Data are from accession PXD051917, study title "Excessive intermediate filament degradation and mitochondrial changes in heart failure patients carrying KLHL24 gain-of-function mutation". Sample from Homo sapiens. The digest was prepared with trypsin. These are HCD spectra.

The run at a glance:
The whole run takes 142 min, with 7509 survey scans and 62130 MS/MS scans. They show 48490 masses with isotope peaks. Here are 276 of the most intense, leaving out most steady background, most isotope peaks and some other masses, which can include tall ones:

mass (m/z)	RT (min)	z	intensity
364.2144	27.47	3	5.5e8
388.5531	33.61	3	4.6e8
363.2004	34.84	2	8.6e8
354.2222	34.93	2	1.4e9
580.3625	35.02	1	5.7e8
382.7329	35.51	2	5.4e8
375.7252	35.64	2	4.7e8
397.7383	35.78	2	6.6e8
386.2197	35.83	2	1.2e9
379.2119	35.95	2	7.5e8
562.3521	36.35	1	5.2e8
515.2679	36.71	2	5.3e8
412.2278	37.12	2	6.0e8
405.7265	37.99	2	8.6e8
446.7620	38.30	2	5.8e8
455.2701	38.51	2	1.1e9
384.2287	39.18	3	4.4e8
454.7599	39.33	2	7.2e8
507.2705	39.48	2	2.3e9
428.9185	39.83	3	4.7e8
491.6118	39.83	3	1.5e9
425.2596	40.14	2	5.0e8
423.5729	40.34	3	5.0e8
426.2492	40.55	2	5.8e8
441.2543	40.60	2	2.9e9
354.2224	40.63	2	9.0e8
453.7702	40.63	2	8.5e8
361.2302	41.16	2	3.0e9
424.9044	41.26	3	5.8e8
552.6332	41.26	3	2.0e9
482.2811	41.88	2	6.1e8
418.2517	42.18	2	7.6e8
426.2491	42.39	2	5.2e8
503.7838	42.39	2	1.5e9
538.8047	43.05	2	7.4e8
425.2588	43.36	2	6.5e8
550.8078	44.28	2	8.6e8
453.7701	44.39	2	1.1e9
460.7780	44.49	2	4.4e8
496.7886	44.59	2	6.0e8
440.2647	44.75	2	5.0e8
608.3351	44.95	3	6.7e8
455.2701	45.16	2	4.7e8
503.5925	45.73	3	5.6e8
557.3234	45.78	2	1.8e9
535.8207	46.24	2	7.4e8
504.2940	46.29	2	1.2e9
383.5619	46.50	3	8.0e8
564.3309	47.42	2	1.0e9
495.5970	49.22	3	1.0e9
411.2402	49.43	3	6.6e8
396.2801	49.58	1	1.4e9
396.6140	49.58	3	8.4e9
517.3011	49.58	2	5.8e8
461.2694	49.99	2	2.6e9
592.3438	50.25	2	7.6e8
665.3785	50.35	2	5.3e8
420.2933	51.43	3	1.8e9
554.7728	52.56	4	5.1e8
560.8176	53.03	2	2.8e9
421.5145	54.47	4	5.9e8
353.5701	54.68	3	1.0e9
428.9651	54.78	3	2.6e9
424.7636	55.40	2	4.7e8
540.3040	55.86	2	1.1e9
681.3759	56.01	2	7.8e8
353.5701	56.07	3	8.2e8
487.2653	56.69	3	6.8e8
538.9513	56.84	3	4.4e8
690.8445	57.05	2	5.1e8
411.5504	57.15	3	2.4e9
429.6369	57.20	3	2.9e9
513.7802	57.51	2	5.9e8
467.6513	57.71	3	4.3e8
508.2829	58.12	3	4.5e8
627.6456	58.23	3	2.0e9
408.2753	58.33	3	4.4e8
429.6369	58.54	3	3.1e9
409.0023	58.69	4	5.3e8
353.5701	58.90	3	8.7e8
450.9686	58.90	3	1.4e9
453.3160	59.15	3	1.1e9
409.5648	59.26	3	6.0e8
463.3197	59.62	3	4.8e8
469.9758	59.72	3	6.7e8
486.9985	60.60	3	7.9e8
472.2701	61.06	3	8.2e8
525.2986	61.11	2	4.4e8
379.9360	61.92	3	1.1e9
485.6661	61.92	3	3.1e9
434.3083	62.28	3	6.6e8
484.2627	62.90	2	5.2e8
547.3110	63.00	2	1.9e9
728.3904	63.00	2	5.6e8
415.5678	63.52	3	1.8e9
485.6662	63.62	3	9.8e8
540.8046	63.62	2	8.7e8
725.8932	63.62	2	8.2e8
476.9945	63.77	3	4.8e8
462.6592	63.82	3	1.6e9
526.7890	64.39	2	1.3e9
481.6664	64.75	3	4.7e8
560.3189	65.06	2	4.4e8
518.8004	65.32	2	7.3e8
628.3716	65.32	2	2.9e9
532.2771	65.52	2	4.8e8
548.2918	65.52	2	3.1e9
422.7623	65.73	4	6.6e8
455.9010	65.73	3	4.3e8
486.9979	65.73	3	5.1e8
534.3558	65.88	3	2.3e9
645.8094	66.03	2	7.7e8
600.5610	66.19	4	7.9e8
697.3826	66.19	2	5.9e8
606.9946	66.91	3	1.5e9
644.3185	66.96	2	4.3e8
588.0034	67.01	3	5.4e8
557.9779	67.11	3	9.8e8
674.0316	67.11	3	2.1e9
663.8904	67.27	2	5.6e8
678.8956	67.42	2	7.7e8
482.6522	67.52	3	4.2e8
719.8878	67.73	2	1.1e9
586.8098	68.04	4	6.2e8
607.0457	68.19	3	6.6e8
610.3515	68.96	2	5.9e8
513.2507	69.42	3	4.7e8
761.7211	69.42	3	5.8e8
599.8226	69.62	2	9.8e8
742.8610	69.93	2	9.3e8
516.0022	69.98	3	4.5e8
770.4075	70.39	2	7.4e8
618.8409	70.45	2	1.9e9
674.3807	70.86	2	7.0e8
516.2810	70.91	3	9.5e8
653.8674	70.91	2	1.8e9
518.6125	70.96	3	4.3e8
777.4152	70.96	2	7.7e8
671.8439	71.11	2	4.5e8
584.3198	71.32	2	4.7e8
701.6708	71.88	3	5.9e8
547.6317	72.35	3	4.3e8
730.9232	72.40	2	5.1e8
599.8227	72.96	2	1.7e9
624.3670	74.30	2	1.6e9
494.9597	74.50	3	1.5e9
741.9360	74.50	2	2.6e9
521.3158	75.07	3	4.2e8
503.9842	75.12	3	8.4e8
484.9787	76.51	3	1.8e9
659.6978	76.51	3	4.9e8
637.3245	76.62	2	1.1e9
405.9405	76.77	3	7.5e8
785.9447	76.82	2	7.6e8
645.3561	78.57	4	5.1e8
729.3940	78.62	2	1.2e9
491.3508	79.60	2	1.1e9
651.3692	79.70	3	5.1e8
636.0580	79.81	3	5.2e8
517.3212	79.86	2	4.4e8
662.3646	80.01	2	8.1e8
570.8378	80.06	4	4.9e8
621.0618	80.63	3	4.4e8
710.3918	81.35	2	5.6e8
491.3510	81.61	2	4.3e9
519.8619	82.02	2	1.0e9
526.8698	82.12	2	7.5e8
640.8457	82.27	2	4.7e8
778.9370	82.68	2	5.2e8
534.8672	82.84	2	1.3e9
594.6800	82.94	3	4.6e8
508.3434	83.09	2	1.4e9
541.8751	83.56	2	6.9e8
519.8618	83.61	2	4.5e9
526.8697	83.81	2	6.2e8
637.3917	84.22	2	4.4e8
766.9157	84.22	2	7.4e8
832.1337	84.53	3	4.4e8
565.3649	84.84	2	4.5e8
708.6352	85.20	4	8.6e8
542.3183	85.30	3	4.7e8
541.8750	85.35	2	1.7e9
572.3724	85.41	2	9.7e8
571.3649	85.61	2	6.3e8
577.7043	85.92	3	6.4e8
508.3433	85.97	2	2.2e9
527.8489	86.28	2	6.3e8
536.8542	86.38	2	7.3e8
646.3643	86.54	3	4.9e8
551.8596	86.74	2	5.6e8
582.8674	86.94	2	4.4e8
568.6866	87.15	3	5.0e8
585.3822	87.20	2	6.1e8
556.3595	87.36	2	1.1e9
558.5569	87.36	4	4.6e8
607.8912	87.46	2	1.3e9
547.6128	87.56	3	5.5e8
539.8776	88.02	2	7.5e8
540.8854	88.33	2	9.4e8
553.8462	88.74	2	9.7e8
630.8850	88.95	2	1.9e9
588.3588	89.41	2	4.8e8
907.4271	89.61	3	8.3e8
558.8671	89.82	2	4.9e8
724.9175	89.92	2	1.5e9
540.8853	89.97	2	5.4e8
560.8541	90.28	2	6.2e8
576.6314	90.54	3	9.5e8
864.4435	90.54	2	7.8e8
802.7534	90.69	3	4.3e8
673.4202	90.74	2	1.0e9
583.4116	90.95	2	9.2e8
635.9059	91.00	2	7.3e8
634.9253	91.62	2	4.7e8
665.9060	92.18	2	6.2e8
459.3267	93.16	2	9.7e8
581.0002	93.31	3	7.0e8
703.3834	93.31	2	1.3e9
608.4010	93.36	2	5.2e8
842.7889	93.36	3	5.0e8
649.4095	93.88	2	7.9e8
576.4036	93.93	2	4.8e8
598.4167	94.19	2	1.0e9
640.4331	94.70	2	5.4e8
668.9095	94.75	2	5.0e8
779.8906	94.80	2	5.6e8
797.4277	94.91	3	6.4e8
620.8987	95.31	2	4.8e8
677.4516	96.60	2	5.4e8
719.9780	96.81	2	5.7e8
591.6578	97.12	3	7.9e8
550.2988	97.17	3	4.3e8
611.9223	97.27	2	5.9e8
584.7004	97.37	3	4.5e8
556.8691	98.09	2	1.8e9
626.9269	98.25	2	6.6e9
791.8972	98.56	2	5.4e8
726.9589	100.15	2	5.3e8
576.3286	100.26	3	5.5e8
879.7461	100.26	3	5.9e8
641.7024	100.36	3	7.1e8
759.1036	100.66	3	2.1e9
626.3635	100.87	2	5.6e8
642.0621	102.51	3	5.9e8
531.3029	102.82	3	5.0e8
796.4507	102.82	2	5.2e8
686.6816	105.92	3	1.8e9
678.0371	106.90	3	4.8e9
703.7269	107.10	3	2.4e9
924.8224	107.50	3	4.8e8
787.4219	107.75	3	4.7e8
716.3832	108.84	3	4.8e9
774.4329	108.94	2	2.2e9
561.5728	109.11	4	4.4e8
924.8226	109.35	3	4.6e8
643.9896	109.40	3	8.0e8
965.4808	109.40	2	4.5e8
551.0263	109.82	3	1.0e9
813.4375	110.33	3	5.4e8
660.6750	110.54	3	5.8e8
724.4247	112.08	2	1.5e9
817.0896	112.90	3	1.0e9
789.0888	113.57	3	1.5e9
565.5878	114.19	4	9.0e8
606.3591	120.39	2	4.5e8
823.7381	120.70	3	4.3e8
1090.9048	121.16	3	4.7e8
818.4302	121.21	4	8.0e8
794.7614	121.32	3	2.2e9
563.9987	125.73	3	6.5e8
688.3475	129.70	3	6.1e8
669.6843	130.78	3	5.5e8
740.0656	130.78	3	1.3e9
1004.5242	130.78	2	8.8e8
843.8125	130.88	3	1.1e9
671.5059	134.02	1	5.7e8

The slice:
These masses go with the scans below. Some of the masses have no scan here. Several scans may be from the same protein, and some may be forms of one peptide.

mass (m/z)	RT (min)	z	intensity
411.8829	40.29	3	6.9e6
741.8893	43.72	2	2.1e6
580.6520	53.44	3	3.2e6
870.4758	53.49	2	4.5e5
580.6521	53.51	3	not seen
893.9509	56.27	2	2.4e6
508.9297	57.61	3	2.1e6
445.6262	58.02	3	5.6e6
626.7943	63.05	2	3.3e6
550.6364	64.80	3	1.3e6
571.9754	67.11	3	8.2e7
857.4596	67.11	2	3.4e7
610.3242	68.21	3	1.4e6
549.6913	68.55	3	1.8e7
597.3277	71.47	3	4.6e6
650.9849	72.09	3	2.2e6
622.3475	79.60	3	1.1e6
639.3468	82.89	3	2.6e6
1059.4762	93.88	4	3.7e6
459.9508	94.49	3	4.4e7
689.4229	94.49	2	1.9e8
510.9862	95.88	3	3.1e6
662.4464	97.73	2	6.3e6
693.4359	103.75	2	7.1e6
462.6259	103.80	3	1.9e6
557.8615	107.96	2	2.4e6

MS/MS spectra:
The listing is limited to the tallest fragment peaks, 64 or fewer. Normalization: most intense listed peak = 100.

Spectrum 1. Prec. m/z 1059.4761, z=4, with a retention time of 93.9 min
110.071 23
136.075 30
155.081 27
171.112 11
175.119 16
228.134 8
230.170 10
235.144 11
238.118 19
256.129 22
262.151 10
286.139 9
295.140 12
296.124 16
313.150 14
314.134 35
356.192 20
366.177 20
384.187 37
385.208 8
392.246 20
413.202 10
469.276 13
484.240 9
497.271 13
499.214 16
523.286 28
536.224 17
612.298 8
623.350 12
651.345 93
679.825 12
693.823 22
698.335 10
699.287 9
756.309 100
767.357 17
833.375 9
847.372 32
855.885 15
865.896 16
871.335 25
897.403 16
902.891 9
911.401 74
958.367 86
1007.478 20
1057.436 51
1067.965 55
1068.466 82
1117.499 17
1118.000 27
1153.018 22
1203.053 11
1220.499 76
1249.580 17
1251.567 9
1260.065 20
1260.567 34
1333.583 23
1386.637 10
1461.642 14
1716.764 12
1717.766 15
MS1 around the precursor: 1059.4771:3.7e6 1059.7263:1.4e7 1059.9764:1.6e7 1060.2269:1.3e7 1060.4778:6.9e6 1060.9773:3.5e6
Candidate peptides:
1. [TMTpro]-SMQPGSDQNHFC[Carbamidomethyl]QPTDVAVDPGTGAIYVSDGYC[Carbamidomethyl]NSR | 99%
Protein: Peptidyl-glycine alpha-amidating monooxygenase (PAM, P19021)
Marked peaks:
175.119  y1
262.151  y2
536.224  y4
699.287  y5
756.309  y6
871.335  y7
958.367  y8
1057.436  y9
1220.499  y10
1333.583  y11
1461.642  y13
1716.764  y16
392.246  b1
523.286  b2
651.345  b3
1007.478  b7
1249.580  b9
1386.637  b10
693.823  b10^2+
767.357  b11^2+
847.372  b12^2+
911.401  b13^2+
1067.965  b16^2+
1117.499  b17^2+
1153.018  b18^2+
1260.065  b20^2+
902.891  b13-17^2+
623.350  a3
155.081  internal-PG
171.112  internal-VA
238.118  internal-PGT-18
256.129  internal-PGT
286.139  internal-DVA
296.124  internal-PTD-18
313.150  internal-PGTG
314.134  internal-PTD
384.187  internal-PGTGA
385.208  internal-DVAV
413.202  internal-PTDV
484.240  internal-PTDVA
497.271  internal-PGTGAI
110.071  imm. H
136.075  imm. Y
1068.466  b16^2+ isotope
1118.000  b17^2+ isotope
1260.567  b20^2+ isotope
1717.766  y16 isotope

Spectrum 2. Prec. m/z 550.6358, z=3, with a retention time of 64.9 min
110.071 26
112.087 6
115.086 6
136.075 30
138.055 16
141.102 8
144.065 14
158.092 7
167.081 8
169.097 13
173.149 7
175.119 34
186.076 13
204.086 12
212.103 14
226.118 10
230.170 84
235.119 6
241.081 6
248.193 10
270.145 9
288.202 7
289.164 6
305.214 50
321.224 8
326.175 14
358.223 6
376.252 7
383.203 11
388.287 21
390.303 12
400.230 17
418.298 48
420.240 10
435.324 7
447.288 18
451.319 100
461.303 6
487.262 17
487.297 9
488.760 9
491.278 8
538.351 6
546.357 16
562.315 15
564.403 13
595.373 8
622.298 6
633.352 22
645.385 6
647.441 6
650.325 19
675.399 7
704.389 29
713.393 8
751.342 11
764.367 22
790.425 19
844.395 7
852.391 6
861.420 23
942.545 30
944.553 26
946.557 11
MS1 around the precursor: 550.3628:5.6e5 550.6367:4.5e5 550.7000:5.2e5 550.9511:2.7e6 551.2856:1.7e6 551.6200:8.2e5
Candidate peptides:
1. [TMTpro]-DDSETPHLK[TMTpro] | 99%
Protein: Biorientation of chromosomes in cell division protein 1-like 1 (BOD1L1, Q8NFC6)
Marked peaks:
451.319  y1
564.403  y2
420.240  b1
622.298  b3
751.342  b4
852.391  b5
110.071  imm. H
305.214  tag ion
Likely also present: [TMTpro]-LQEDPNYSPQR (3+), giving y1 175.119, y3 400.230, y4 487.262, b2 546.357, y5 650.325, b3 675.399, y6 764.367, b4 790.425, y7 861.420

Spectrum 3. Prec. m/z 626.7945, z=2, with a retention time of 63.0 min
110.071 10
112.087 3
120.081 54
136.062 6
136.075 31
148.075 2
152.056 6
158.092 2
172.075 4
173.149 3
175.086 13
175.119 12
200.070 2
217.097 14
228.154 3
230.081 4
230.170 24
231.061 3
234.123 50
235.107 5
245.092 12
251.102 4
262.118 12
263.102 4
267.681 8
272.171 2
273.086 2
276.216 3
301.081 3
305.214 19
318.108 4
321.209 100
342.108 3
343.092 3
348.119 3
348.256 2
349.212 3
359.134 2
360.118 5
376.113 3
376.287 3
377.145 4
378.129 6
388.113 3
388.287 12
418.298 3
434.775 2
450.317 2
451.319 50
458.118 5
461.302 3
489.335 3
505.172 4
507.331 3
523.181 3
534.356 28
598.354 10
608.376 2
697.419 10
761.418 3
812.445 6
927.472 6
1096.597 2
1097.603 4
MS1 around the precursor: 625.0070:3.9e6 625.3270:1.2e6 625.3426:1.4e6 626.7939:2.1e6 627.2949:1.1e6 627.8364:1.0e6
Candidate peptides:
1. NFDDYM[Oxidation]K[TMTpro] | 99%
Protein: Fatty acid-binding protein, heart (FABP3, P05413) (or a close relative)
Marked peaks:
451.319  y1
598.354  y2
761.418  y3
262.118  b2
377.145  b3
534.356  y2-64
697.419  y3-64
812.445  y4-64
927.472  y5-64
245.092  b2-17
359.134  b3-18
360.118  b3-17
234.123  a2
378.129  internal-FDD
120.081  imm. F
136.075  imm. Y
305.214  tag ion

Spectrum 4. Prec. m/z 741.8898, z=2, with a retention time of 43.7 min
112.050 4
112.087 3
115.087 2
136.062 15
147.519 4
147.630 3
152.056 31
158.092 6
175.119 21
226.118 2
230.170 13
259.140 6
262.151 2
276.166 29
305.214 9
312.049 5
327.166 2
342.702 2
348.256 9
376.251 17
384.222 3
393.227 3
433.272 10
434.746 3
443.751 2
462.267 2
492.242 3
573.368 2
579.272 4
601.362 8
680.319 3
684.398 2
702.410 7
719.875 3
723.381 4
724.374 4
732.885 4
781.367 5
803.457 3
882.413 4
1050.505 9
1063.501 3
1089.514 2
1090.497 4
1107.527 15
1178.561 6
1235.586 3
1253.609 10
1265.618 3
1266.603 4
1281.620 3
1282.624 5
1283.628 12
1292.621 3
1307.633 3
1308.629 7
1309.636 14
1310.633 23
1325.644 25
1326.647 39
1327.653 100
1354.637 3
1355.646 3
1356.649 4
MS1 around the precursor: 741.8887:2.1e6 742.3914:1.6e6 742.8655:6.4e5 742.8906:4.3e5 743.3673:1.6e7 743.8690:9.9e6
Candidate peptides:
1. [TMTpro]-AGPATTTSSETR | 99%
Protein: Biorientation of chromosomes in cell division protein 1-like 1 (BOD1L1, Q8NFC6)
Marked peaks:
175.119  y1
276.166  y2
492.242  y4
579.272  y5
680.319  y6
781.367  y7
882.413  y8
1050.505  y10
1107.527  y11
376.251  b1
433.272  b2
601.362  b4
702.410  b5
803.457  b6
158.092  y1-17
259.140  y2-17
1089.514  y11-18
1090.497  y11-17
684.398  b5-18
348.256  a1
573.368  a4
732.885  precursor-18^2+
226.118  internal-GPA
327.166  internal-GPAT
112.087  imm. R-17
305.214  tag ion

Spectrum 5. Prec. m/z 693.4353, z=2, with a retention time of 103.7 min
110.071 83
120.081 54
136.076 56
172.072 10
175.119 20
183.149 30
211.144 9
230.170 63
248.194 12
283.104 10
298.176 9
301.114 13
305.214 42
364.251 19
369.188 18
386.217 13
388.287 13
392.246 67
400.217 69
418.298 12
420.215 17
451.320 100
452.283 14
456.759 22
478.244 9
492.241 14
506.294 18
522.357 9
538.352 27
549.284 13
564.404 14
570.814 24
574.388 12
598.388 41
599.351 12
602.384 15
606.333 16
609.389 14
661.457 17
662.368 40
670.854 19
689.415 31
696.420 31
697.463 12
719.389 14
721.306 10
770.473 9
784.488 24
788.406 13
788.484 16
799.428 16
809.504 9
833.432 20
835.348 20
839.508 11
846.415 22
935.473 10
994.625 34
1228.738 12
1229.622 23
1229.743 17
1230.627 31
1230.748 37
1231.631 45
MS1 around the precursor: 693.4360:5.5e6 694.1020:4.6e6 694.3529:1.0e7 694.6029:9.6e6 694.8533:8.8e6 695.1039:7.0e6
Candidate peptides:
1. [TMTpro]-SPLSVFK[TMTpro] | 99%
Protein: Peptidyl-glycine alpha-amidating monooxygenase (PAM, P19021)
Marked peaks:
451.320  y1
598.388  y2
697.463  y3
784.488  y4
994.625  y6
392.246  b1
602.384  b3
689.415  b4
788.484  b5
770.473  b5-18
364.251  a1
574.388  a3
298.176  internal-PLS
120.081  imm. F
305.214  tag ion

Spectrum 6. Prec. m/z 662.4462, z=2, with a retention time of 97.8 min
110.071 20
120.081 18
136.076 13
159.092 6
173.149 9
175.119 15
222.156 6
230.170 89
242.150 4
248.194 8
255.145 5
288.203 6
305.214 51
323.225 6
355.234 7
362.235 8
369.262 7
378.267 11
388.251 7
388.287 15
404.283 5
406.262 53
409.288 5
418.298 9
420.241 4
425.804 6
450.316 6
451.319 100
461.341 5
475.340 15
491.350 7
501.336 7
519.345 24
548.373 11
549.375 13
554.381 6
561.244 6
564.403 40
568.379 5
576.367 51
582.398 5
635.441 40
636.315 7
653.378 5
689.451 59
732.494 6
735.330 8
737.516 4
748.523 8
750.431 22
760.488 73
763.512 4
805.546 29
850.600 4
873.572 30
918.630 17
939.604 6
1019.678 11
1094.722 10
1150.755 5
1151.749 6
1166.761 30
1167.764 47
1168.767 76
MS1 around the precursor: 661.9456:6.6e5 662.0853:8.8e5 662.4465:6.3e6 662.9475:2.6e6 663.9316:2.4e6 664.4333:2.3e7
Candidate peptides:
1. [TMTpro]-TLGLAIK[TMTpro] | 50%
2. [TMTpro]-TLGIALK[TMTpro] | 50%
These differ only by I and L, which have the same mass.
Protein: Bis(monoacylglycero)phosphate synthase CLN5 (CLN5, O75503) (or a close relative)
Marked peaks, assuming the first:
451.319  y1
564.403  y2
635.441  y3
748.523  y4
805.546  y5
918.630  y6
406.262  b1
519.345  b2
576.367  b3
689.451  b4
760.488  b5
873.572  b6
501.336  b2-18
378.267  a1
491.350  a2
548.373  a3
732.494  a5
242.150  internal-GLA
355.234  internal-LGLA
305.214  tag ion

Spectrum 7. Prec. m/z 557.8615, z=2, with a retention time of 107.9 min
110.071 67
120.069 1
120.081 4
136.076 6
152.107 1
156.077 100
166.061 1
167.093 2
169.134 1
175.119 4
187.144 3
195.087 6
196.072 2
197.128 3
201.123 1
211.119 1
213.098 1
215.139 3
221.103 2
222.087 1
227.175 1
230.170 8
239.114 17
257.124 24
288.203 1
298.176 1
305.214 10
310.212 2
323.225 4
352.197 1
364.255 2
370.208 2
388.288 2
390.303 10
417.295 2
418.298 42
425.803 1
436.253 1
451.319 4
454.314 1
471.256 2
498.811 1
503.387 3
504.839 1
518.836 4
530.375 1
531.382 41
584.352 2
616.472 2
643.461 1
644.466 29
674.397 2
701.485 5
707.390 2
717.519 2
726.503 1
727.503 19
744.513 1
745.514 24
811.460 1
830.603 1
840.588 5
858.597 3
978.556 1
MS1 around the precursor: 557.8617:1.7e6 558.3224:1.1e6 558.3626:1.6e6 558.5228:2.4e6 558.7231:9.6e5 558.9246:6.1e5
Candidate peptides:
1. [TMTpro]-LILTLTH | 99%
Protein: Fatty acid-binding protein, heart (FABP3, P05413)
Marked peaks:
156.077  y1
257.124  y2
370.208  y3
471.256  y4
418.298  b1
531.382  b2
644.466  b3
745.514  b4
858.597  b5
239.114  y2-18
352.197  y3-18
727.503  b4-18
840.588  b5-18
390.303  a1
503.387  a2
616.472  a3
717.519  a4
830.603  a5
187.144  internal-LT-28
197.128  internal-LT-18
215.139  internal-LT
227.175  internal-IL
110.071  imm. H
305.214  tag ion

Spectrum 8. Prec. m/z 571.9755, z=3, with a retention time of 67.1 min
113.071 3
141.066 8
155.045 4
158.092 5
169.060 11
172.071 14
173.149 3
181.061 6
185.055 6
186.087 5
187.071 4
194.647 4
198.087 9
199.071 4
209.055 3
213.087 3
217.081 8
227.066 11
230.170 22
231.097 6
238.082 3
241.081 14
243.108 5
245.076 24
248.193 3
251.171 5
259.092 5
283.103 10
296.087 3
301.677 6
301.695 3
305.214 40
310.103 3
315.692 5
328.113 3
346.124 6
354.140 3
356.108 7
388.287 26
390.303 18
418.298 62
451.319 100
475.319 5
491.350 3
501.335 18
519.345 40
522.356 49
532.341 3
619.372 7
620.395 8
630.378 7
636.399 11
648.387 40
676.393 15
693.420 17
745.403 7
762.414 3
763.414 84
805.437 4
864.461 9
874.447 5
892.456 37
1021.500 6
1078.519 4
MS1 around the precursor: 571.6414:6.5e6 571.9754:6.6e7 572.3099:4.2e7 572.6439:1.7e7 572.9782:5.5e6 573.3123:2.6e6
Candidate peptides:
1. [TMTpro]-LTEDEEGNAK[TMTpro] | 99%
Protein: Pyruvate dehydrogenase protein X component, mitochondrial (PDHX, O00330)
Marked peaks:
451.319  y1
522.356  y2
636.399  y3
693.420  y4
418.298  b1
519.345  b2
648.387  b3
763.414  b4
892.456  b5
1021.500  b6
1078.519  b7
619.372  y3-17
676.393  y4-17
805.437  y5-17
501.335  b2-18
630.378  b3-18
745.403  b4-18
874.447  b5-18
390.303  a1
491.350  a2
620.395  a3
864.461  a5
158.092  internal-NA-28
169.060  internal-EG-18
172.071  internal-GN
186.087  internal-NA
187.071  internal-EG
213.087  internal-TE-18
217.081  internal-ED-28
227.066  internal-ED-18
231.097  internal-TE
241.081  internal-EE-18
243.108  internal-GNA
245.076  internal-ED
259.092  internal-EE
328.113  internal-TED-18
346.124  internal-TED
305.214  tag ion

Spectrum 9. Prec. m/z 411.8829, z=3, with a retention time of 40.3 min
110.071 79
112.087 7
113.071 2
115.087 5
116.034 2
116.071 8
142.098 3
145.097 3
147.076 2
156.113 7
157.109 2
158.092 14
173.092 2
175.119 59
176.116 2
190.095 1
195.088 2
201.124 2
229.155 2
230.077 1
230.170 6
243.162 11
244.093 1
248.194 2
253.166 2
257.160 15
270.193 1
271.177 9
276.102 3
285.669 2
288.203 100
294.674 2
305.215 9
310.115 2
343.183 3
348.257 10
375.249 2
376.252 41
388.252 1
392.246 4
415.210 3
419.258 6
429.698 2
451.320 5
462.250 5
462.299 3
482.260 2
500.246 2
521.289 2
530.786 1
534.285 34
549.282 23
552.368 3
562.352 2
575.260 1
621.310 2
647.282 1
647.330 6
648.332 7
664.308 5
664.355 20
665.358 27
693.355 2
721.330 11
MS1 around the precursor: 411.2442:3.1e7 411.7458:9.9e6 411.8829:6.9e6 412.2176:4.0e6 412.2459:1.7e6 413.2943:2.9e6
Candidate peptides:
1. [TMTpro]-AHGN[Deamidated]SGMVR | 99%
Protein: Large ribosomal subunit protein eL33 (RPL35A, P18077)
Marked peaks:
175.119  y1
462.250  y4
549.282  y5
664.308  y6
721.330  y7
429.698  y8^2+
376.252  b1
257.160  b2^2+
285.669  b3^2+
343.183  b4^2+
415.210  b6^2+
157.109  y1-18
158.092  y1-17
647.282  y6-17
348.257  a1
195.088  internal-HG
276.102  internal-SGM
310.115  internal-HGN[Deamidated]
110.071  imm. H
112.087  imm. R-17
305.215  tag ion

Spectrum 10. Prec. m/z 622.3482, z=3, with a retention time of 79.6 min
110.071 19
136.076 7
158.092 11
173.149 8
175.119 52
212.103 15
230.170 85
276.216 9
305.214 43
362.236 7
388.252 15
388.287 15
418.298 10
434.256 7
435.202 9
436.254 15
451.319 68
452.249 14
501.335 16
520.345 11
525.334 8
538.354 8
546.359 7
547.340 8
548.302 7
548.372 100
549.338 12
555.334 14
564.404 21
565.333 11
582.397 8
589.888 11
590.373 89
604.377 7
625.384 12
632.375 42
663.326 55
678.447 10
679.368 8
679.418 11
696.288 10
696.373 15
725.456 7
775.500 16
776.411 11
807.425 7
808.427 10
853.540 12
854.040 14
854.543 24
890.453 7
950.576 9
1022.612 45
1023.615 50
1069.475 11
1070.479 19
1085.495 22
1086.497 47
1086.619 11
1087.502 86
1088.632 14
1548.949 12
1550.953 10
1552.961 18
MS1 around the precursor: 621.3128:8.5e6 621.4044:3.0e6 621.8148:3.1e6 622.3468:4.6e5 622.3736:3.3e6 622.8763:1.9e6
Candidate peptides:
1. [TMTpro]-ENDLNAEPNLK[TMTpro] | 99%
Protein: Biorientation of chromosomes in cell division protein 1-like 1 (BOD1L1, Q8NFC6)
Marked peaks:
451.319  y1
564.404  y2
678.447  y3
775.500  y4
388.252  y4^2+
434.256  b1
548.302  b2
663.326  b3
776.411  b4
890.453  b5
305.214  tag ion

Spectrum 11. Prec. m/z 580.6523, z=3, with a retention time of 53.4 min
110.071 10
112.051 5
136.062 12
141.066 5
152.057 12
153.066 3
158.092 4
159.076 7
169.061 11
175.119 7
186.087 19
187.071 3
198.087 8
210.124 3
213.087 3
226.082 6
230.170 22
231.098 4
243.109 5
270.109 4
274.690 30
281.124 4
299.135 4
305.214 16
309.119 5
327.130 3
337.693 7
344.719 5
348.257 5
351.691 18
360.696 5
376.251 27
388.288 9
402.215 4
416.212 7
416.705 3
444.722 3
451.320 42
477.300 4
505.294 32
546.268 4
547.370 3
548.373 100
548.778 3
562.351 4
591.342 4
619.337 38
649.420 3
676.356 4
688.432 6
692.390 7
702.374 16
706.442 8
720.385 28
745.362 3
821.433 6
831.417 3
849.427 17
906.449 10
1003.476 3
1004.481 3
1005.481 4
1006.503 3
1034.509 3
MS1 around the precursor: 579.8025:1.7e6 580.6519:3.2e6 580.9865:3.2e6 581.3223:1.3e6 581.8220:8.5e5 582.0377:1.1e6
Candidate peptides:
1. [TMTpro]-AENTEGQGTPK[TMTpro] | 99%
Protein: DnaJ homolog subfamily C member 17 (DNAJC17, Q9NVM6)
Marked peaks:
451.320  y1
548.373  y2
274.690  y2^2+
649.420  y3
706.442  y4
376.251  b1
505.294  b2
619.337  b3
720.385  b4
849.427  b5
906.449  b6
1034.509  b7
688.432  y4-18
344.719  y4-18^2+
702.374  b4-18
831.417  b5-18
348.257  a1
477.300  a2
591.342  a3
692.390  a4
821.433  a5
141.066  internal-GT-18
158.092  internal-GQ-28
159.076  internal-GT
169.061  internal-EG-18
186.087  internal-GQ
187.071  internal-EG
213.087  internal-TE-18
231.098  internal-TE
243.109  internal-GQG
305.214  tag ion

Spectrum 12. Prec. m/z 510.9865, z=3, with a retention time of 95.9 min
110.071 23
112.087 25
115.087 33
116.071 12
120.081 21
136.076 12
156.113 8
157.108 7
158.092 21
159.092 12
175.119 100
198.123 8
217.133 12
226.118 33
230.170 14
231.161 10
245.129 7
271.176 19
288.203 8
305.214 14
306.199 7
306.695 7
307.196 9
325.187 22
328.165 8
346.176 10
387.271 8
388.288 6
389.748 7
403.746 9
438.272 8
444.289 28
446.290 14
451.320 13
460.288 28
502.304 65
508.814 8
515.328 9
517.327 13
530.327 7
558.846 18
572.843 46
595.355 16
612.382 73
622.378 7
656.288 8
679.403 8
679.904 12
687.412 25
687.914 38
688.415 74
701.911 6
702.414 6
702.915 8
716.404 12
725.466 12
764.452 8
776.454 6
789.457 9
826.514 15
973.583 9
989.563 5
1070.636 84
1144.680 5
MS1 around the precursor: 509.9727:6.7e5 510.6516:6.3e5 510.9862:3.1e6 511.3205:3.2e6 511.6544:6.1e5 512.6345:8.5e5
Candidate peptides:
1. [TMTpro]-RPFTIPQVLR | 99%
Protein: Activating signal cointegrator 1 complex subunit 2 (ASCC2, Q9H1I8)
Marked peaks:
175.119  y1
288.203  y2
387.271  y3
515.328  y4
612.382  y5
306.695  y5^2+
725.466  y6
826.514  y7
973.583  y8
1070.636  y9
231.161  b1^2+
403.746  b4^2+
460.288  b5^2+
508.814  b6^2+
1144.680  b7
572.843  b7^2+
622.378  b8^2+
157.108  y1-18
158.092  y1-17
271.176  y2-17
595.355  y5-17
688.415  b3-17
789.457  b4-17
198.123  internal-PQ-28
217.133  internal-PF-28
226.118  internal-PQ
245.129  internal-PF
325.187  internal-PQV
328.165  internal-PFT-18
346.176  internal-PFT
438.272  internal-IPQV
112.087  imm. R-17
120.081  imm. F
305.214  tag ion

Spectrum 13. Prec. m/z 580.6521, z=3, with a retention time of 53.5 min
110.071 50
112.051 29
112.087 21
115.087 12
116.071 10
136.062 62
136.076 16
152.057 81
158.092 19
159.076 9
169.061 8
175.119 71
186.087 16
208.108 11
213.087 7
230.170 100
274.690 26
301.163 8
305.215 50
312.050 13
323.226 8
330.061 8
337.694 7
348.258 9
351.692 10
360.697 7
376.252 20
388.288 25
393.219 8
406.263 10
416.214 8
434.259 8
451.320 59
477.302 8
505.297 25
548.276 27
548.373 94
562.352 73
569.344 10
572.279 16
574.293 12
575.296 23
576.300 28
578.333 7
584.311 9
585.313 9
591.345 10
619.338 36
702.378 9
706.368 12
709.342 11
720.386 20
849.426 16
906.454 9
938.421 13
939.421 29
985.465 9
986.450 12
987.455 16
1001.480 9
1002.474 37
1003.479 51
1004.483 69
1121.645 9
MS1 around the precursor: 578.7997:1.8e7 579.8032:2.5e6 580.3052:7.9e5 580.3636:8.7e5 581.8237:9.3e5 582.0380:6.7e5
Same precursor as scan 11 and at about the same time. Shared peaks include scan 11's b2, b3, b4, b5, b6, y1, y2 and y2^2+.
Candidate peptides:
1. [TMTpro]-AENTEGQGTPK[TMTpro] | 99%
Protein: DnaJ homolog subfamily C member 17 (DNAJC17, Q9NVM6)
Marked peaks:
451.320  y1
548.373  y2
274.690  y2^2+
376.252  b1
505.297  b2
619.338  b3
720.386  b4
849.426  b5
906.454  b6
702.378  b4-18
348.258  a1
477.302  a2
591.345  a3
305.215  tag ion

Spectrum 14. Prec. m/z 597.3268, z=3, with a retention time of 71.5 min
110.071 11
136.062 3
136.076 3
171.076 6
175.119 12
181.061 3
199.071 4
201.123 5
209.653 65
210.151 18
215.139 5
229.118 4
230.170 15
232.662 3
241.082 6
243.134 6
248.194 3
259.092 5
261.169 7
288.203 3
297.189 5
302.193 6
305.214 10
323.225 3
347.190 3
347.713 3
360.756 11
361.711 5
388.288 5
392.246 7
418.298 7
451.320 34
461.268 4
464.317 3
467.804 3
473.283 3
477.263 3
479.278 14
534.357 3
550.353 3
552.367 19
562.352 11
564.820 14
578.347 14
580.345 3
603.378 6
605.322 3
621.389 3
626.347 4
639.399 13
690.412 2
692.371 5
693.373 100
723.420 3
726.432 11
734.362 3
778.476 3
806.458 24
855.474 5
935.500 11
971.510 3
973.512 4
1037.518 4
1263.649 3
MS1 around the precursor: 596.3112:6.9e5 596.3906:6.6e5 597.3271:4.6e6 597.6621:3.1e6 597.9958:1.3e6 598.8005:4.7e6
Candidate peptides:
1. [TMTpro]-SSVDLEESSTK[TMTpro] | 99%
Protein: Biorientation of chromosomes in cell division protein 1-like 1 (BOD1L1, Q8NFC6)
Marked peaks:
451.320  y1
552.367  y2
639.399  y3
726.432  y4
855.474  y5
392.246  b1
479.278  b2
578.347  b3
693.373  b4
806.458  b5
935.500  b6
534.357  y2-18
621.389  y3-18
461.268  b2-18
550.353  a3
201.123  internal-DL-28
215.139  internal-LE-28
229.118  internal-DL
241.082  internal-EE-18
243.134  internal-LE
259.092  internal-EE
305.214  tag ion

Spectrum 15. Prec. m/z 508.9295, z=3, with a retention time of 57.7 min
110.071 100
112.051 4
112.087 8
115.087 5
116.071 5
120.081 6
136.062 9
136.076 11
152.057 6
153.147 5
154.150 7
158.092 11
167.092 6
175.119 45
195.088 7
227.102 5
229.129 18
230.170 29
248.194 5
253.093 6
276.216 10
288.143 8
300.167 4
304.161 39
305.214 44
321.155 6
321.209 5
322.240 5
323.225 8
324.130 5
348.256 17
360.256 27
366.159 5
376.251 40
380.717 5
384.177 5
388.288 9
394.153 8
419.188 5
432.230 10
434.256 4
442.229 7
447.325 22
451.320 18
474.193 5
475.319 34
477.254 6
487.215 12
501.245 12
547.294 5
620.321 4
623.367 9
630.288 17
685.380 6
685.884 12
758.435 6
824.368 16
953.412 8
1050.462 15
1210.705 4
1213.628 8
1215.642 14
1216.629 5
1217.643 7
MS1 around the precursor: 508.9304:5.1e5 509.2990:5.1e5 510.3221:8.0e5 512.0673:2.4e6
Candidate peptides:
1. [TMTpro]-AVPEGHEYYR | 99%
Protein: Non-receptor tyrosine-protein kinase TYK2 (TYK2, P29597)
Marked peaks:
175.119  y1
501.245  y3
630.288  y4
384.177  y5^2+
824.368  y6
953.412  y7
1050.462  y8
376.251  b1
475.319  b2
758.435  b5
158.092  y1-17
321.155  y2-17
348.256  a1
447.325  a2
167.092  internal-GH-28
195.088  internal-GH
227.102  internal-PE
324.130  internal-EGH
110.071  imm. H
112.087  imm. R-17
136.076  imm. Y
305.214  tag ion

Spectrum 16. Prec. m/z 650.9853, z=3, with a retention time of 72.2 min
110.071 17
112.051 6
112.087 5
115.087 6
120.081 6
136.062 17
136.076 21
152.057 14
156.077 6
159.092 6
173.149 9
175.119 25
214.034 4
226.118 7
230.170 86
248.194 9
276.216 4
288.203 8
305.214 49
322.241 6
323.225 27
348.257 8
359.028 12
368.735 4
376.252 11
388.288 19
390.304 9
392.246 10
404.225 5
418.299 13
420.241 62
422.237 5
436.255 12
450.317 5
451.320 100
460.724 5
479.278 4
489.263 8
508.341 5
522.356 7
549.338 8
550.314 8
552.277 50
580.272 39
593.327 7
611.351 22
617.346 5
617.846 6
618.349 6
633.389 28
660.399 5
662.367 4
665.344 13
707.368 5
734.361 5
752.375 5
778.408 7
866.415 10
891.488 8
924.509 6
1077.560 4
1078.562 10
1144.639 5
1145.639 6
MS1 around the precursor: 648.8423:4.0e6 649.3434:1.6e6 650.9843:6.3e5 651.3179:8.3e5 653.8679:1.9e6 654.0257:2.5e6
Candidate peptides:
1. [TMTpro]-SSADSNMDDIC[Carbamidomethyl]K[TMTpro] | 99%
Protein: WASH complex subunit 5 (WASHC5, Q12768)
Marked peaks:
451.320  y1
611.351  y2
392.246  b1
479.278  b2
550.314  b3
665.344  b4
752.375  b5
866.415  b6
734.361  b5-18
305.214  tag ion

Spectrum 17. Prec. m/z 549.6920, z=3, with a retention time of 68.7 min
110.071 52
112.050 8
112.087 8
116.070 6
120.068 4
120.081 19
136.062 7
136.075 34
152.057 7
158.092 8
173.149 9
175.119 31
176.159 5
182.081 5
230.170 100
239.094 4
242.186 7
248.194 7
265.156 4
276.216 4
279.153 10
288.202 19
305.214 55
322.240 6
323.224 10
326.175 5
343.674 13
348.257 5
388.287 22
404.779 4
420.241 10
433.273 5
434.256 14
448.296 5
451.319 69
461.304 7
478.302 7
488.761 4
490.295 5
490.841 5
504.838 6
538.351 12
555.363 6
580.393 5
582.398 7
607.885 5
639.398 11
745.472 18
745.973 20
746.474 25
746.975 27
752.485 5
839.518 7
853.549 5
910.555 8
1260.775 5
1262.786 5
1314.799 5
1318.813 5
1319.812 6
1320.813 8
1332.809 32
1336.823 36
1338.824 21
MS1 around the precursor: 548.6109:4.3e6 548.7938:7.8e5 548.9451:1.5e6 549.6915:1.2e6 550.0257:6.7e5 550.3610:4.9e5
Candidate peptides:
1. [TMTpro]-K[TMTpro]ASITSK[TMTpro] | 50%
2. [TMTpro]-K[TMTpro]ASLTSK[TMTpro] | 40%
These differ only by I and L, which have the same mass.
Protein: Biorientation of chromosomes in cell division protein 1-like 1 (BOD1L1, Q8NFC6) (or a close relative)
Marked peaks, assuming the first:
451.319  y1
538.351  y2
639.398  y3
752.485  y4
839.518  y5
910.555  y6
404.779  b2^2+
448.296  b3^2+
504.838  b4^2+
555.363  b5^2+
305.214  tag ion

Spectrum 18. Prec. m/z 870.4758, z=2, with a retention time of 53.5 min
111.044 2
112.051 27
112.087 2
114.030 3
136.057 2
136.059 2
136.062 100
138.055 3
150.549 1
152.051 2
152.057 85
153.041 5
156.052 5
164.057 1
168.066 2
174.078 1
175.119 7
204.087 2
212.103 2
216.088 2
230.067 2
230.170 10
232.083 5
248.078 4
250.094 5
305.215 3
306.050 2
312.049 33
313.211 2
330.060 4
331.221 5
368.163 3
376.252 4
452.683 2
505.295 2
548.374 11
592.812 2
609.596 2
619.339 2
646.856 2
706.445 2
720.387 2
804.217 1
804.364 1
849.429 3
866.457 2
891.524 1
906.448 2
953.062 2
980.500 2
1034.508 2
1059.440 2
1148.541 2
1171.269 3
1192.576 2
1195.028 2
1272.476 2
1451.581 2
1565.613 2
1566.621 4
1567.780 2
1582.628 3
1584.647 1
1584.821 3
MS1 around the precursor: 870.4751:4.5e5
The same neutral mass as scan 11, in a different charge state and at about the same time. The peaks in common include that scan's b2, b3, b4, b5, b6, b7, y2 and y4.
Candidate peptides:
1. [TMTpro]-AENTEGQGTPK[TMTpro] | 90%
Protein: DnaJ homolog subfamily C member 17 (DNAJC17, Q9NVM6)
Marked peaks:
548.374  y2
706.445  y4
891.524  y6
376.252  b1
505.295  b2
619.339  b3
720.387  b4
849.429  b5
906.448  b6
1034.508  b7
1192.576  b9
305.215  tag ion

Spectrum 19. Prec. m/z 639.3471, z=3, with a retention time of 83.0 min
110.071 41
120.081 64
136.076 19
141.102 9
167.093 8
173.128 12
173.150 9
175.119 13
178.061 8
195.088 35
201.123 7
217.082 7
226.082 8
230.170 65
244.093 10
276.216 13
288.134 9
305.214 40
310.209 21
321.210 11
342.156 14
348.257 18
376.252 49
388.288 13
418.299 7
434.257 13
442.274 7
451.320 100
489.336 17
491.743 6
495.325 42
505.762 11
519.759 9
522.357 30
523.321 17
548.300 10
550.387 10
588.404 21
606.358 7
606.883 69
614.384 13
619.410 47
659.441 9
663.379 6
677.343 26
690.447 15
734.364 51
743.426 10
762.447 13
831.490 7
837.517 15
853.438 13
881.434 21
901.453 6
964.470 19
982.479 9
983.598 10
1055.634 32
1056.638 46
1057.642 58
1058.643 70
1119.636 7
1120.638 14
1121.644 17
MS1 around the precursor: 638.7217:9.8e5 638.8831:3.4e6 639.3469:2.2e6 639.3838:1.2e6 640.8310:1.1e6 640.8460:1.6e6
Candidate peptides:
1. [TMTpro]-EGGEGFTVDTPAK[TMTpro] | 99%
Protein: Biorientation of chromosomes in cell division protein 1-like 1 (BOD1L1, Q8NFC6)
Marked peaks:
451.320  y1
522.357  y2
619.410  y3
310.209  y3^2+
434.257  b1
548.300  b3
677.343  b4
734.364  b5
881.434  b6
982.479  b7
964.470  b7-18
853.438  a6
226.082  internal-GGE-18
244.093  internal-GGE
120.081  imm. F
305.214  tag ion

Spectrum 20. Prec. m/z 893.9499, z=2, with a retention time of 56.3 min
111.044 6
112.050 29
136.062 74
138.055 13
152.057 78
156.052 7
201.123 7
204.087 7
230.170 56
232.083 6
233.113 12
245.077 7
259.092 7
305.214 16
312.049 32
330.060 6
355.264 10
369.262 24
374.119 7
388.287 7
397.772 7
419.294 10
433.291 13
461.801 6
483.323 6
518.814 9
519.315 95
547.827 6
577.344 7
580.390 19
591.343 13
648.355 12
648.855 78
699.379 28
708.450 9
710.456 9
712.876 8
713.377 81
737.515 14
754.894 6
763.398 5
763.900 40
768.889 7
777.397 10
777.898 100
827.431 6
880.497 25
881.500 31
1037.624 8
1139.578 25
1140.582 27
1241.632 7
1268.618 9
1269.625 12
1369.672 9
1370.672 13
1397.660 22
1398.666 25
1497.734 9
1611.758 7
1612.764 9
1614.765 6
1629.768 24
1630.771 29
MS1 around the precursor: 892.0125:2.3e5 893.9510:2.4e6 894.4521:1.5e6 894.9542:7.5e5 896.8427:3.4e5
Candidate peptides: none found

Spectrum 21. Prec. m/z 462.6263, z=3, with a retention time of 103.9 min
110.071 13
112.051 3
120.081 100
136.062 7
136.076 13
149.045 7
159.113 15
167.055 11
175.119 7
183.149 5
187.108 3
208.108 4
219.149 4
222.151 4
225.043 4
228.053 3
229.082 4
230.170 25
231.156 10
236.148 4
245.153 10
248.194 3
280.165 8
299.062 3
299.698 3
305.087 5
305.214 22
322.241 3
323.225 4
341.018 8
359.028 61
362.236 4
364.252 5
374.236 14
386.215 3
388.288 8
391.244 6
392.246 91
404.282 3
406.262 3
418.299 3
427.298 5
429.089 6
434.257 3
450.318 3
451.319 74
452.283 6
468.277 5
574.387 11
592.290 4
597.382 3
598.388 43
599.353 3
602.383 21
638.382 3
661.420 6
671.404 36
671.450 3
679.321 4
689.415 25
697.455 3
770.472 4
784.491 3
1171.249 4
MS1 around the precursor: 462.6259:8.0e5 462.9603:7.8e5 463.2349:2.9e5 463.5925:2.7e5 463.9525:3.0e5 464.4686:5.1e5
Same neutral mass as scan 5, at another charge and at about the same time. Recurring here: scan 5's b1, b3, b4, y1, y2, y3 and y4.
Candidate peptides:
1. [TMTpro]-SPLSVFK[TMTpro] | 99%
Protein: Peptidyl-glycine alpha-amidating monooxygenase (PAM, P19021)
Marked peaks:
451.319  y1
598.388  y2
299.698  y2^2+
697.455  y3
784.491  y4
392.246  b1
602.383  b3
689.415  b4
671.404  b4-18
770.472  b5-18
364.252  a1
574.387  a3
661.420  a4
159.113  internal-SV-28
187.108  internal-SV
120.081  imm. F
305.214  tag ion

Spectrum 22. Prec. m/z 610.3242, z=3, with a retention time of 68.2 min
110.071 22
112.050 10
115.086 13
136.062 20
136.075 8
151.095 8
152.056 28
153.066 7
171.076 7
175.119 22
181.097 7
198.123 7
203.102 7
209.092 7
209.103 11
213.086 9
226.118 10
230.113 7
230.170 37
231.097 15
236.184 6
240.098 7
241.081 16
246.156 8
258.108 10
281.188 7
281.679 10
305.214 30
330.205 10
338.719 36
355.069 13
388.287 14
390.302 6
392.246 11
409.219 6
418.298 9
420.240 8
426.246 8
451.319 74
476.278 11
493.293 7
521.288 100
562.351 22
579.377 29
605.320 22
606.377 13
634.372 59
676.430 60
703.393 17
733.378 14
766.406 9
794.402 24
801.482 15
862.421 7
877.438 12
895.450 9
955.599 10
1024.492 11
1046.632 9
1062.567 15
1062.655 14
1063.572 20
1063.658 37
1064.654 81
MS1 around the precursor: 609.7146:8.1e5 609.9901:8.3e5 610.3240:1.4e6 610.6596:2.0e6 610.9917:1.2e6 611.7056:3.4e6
Candidate peptides:
1. [TMTpro]-SEIC[Carbamidomethyl]TEEPQK[TMTpro] | 99%
Protein: Biorientation of chromosomes in cell division protein 1-like 1 (BOD1L1, Q8NFC6)
Marked peaks:
451.319  y1
579.377  y2
676.430  y3
338.719  y3^2+
392.246  b1
521.288  b2
634.372  b3
794.402  b4
895.450  b5
1024.492  b6
562.351  y2-17
281.679  y2-17^2+
330.205  y3-17^2+
877.438  b5-18
493.293  a2
606.377  a3
766.406  a4
198.123  internal-PQ-28
203.102  internal-TE-28
213.086  internal-TE-18
226.118  internal-PQ
231.097  internal-TE
305.214  tag ion

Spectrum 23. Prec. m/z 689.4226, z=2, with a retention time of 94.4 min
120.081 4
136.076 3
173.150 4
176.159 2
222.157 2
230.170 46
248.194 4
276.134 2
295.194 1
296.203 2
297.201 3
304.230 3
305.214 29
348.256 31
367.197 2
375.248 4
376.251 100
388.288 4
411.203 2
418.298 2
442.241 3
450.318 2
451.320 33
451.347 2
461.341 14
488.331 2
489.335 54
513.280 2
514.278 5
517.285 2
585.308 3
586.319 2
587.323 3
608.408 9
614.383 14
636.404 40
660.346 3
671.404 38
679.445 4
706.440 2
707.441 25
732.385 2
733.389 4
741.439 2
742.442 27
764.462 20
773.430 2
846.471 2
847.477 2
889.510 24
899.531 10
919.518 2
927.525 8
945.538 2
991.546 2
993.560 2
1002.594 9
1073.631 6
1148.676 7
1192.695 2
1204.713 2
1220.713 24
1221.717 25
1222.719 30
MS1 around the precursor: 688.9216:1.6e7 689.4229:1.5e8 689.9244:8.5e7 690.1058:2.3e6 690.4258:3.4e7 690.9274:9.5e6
Candidate peptides:
1. [TMTpro]-AIFAGYK[TMTpro] | 99%
Protein: Large ribosomal subunit protein eL33 (RPL35A, P18077)
Marked peaks:
451.320  y1
614.383  y2
671.404  y3
742.442  y4
889.510  y5
1002.594  y6
376.251  b1
489.335  b2
636.404  b3
707.441  b4
764.462  b5
927.525  b6
348.256  a1
461.341  a2
608.408  a3
679.445  a4
899.531  a6
276.134  internal-FAG
120.081  imm. F
136.076  imm. Y
305.214  tag ion

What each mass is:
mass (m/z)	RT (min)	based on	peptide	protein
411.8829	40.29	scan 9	[TMTpro]-AHGN[Deamidated]SGMVR	RPL35A
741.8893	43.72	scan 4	[TMTpro]-AGPATTTSSETR	BOD1L1
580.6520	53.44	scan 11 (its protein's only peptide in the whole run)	[TMTpro]-AENTEGQGTPK[TMTpro]	DNAJC17 (rests on one peptide)
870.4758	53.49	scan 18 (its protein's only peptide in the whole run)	[TMTpro]-AENTEGQGTPK[TMTpro]	DNAJC17 (rests on one peptide)
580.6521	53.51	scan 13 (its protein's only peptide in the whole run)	[TMTpro]-AENTEGQGTPK[TMTpro]	DNAJC17 (rests on one peptide)
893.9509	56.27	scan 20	unassigned	-
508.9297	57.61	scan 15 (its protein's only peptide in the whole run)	[TMTpro]-AVPEGHEYYR	TYK2 (rests on one peptide)
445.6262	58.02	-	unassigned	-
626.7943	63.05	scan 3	NFDDYM[Oxidation]K[TMTpro]	FABP3 (or a close relative)
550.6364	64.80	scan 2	[TMTpro]-DDSETPHLK[TMTpro]	BOD1L1
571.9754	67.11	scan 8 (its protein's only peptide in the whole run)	[TMTpro]-LTEDEEGNAK[TMTpro]	PDHX (rests on one peptide)
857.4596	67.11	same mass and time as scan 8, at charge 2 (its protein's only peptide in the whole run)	[TMTpro]-LTEDEEGNAK[TMTpro]	PDHX (rests on one peptide)
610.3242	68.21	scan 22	[TMTpro]-SEIC[Carbamidomethyl]TEEPQK[TMTpro]	BOD1L1
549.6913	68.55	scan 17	[TMTpro]-K[TMTpro]ASITSK[TMTpro] (I or L uncertain)	BOD1L1 (or a close relative)
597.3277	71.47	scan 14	[TMTpro]-SSVDLEESSTK[TMTpro]	BOD1L1
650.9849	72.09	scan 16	[TMTpro]-SSADSNMDDIC[Carbamidomethyl]K[TMTpro]	WASHC5
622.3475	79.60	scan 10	[TMTpro]-ENDLNAEPNLK[TMTpro]	BOD1L1
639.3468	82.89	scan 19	[TMTpro]-EGGEGFTVDTPAK[TMTpro]	BOD1L1
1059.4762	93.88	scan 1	[TMTpro]-SMQPGSDQNHFC[Carbamidomethyl]QPTDVAVDPGTGAIYVSDGYC[Carbamidomethyl]NSR	PAM
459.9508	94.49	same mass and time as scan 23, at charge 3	[TMTpro]-AIFAGYK[TMTpro]	RPL35A
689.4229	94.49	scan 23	[TMTpro]-AIFAGYK[TMTpro]	RPL35A
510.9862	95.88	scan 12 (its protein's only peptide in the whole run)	[TMTpro]-RPFTIPQVLR	ASCC2 (rests on one peptide)
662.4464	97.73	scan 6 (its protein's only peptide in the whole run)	[TMTpro]-TLGLAIK[TMTpro] (I or L uncertain)	CLN5 (or a close relative) (rests on one peptide)
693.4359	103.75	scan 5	[TMTpro]-SPLSVFK[TMTpro]	PAM
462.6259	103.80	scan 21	[TMTpro]-SPLSVFK[TMTpro]	PAM
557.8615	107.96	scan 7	[TMTpro]-LILTLTH	FABP3

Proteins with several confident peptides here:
- Scans 1, 5 and 21: 2 peptides of Peptidyl-glycine alpha-amidating monooxygenase (PAM, P19021). These scans cover residues 23-29 and 620-655 of its 973 residues.
- Scans 2, 4, 10, 14, 17, 19 and 22: 7 peptides of Biorientation of chromosomes in cell division protein 1-like 1 (BOD1L1, Q8NFC6). These scans cover residues 537-547, 683-692, 706-714, 1345-1363, 1413-1423 and 1535-1546 of its 3051 residues. 1 of the peptides could also come from a close relative.
- Scans 3 and 7: 2 peptides of Fatty acid-binding protein, heart (FABP3, P05413). These scans cover residues 16-22 and 114-120 of its 133 residues. 1 of the peptides could also come from a close relative.
- Scans 9 and 23: 2 peptides of Large ribosomal subunit protein eL33 (RPL35A, P18077). These scans cover residues 9-15 and 77-85 of its 110 residues.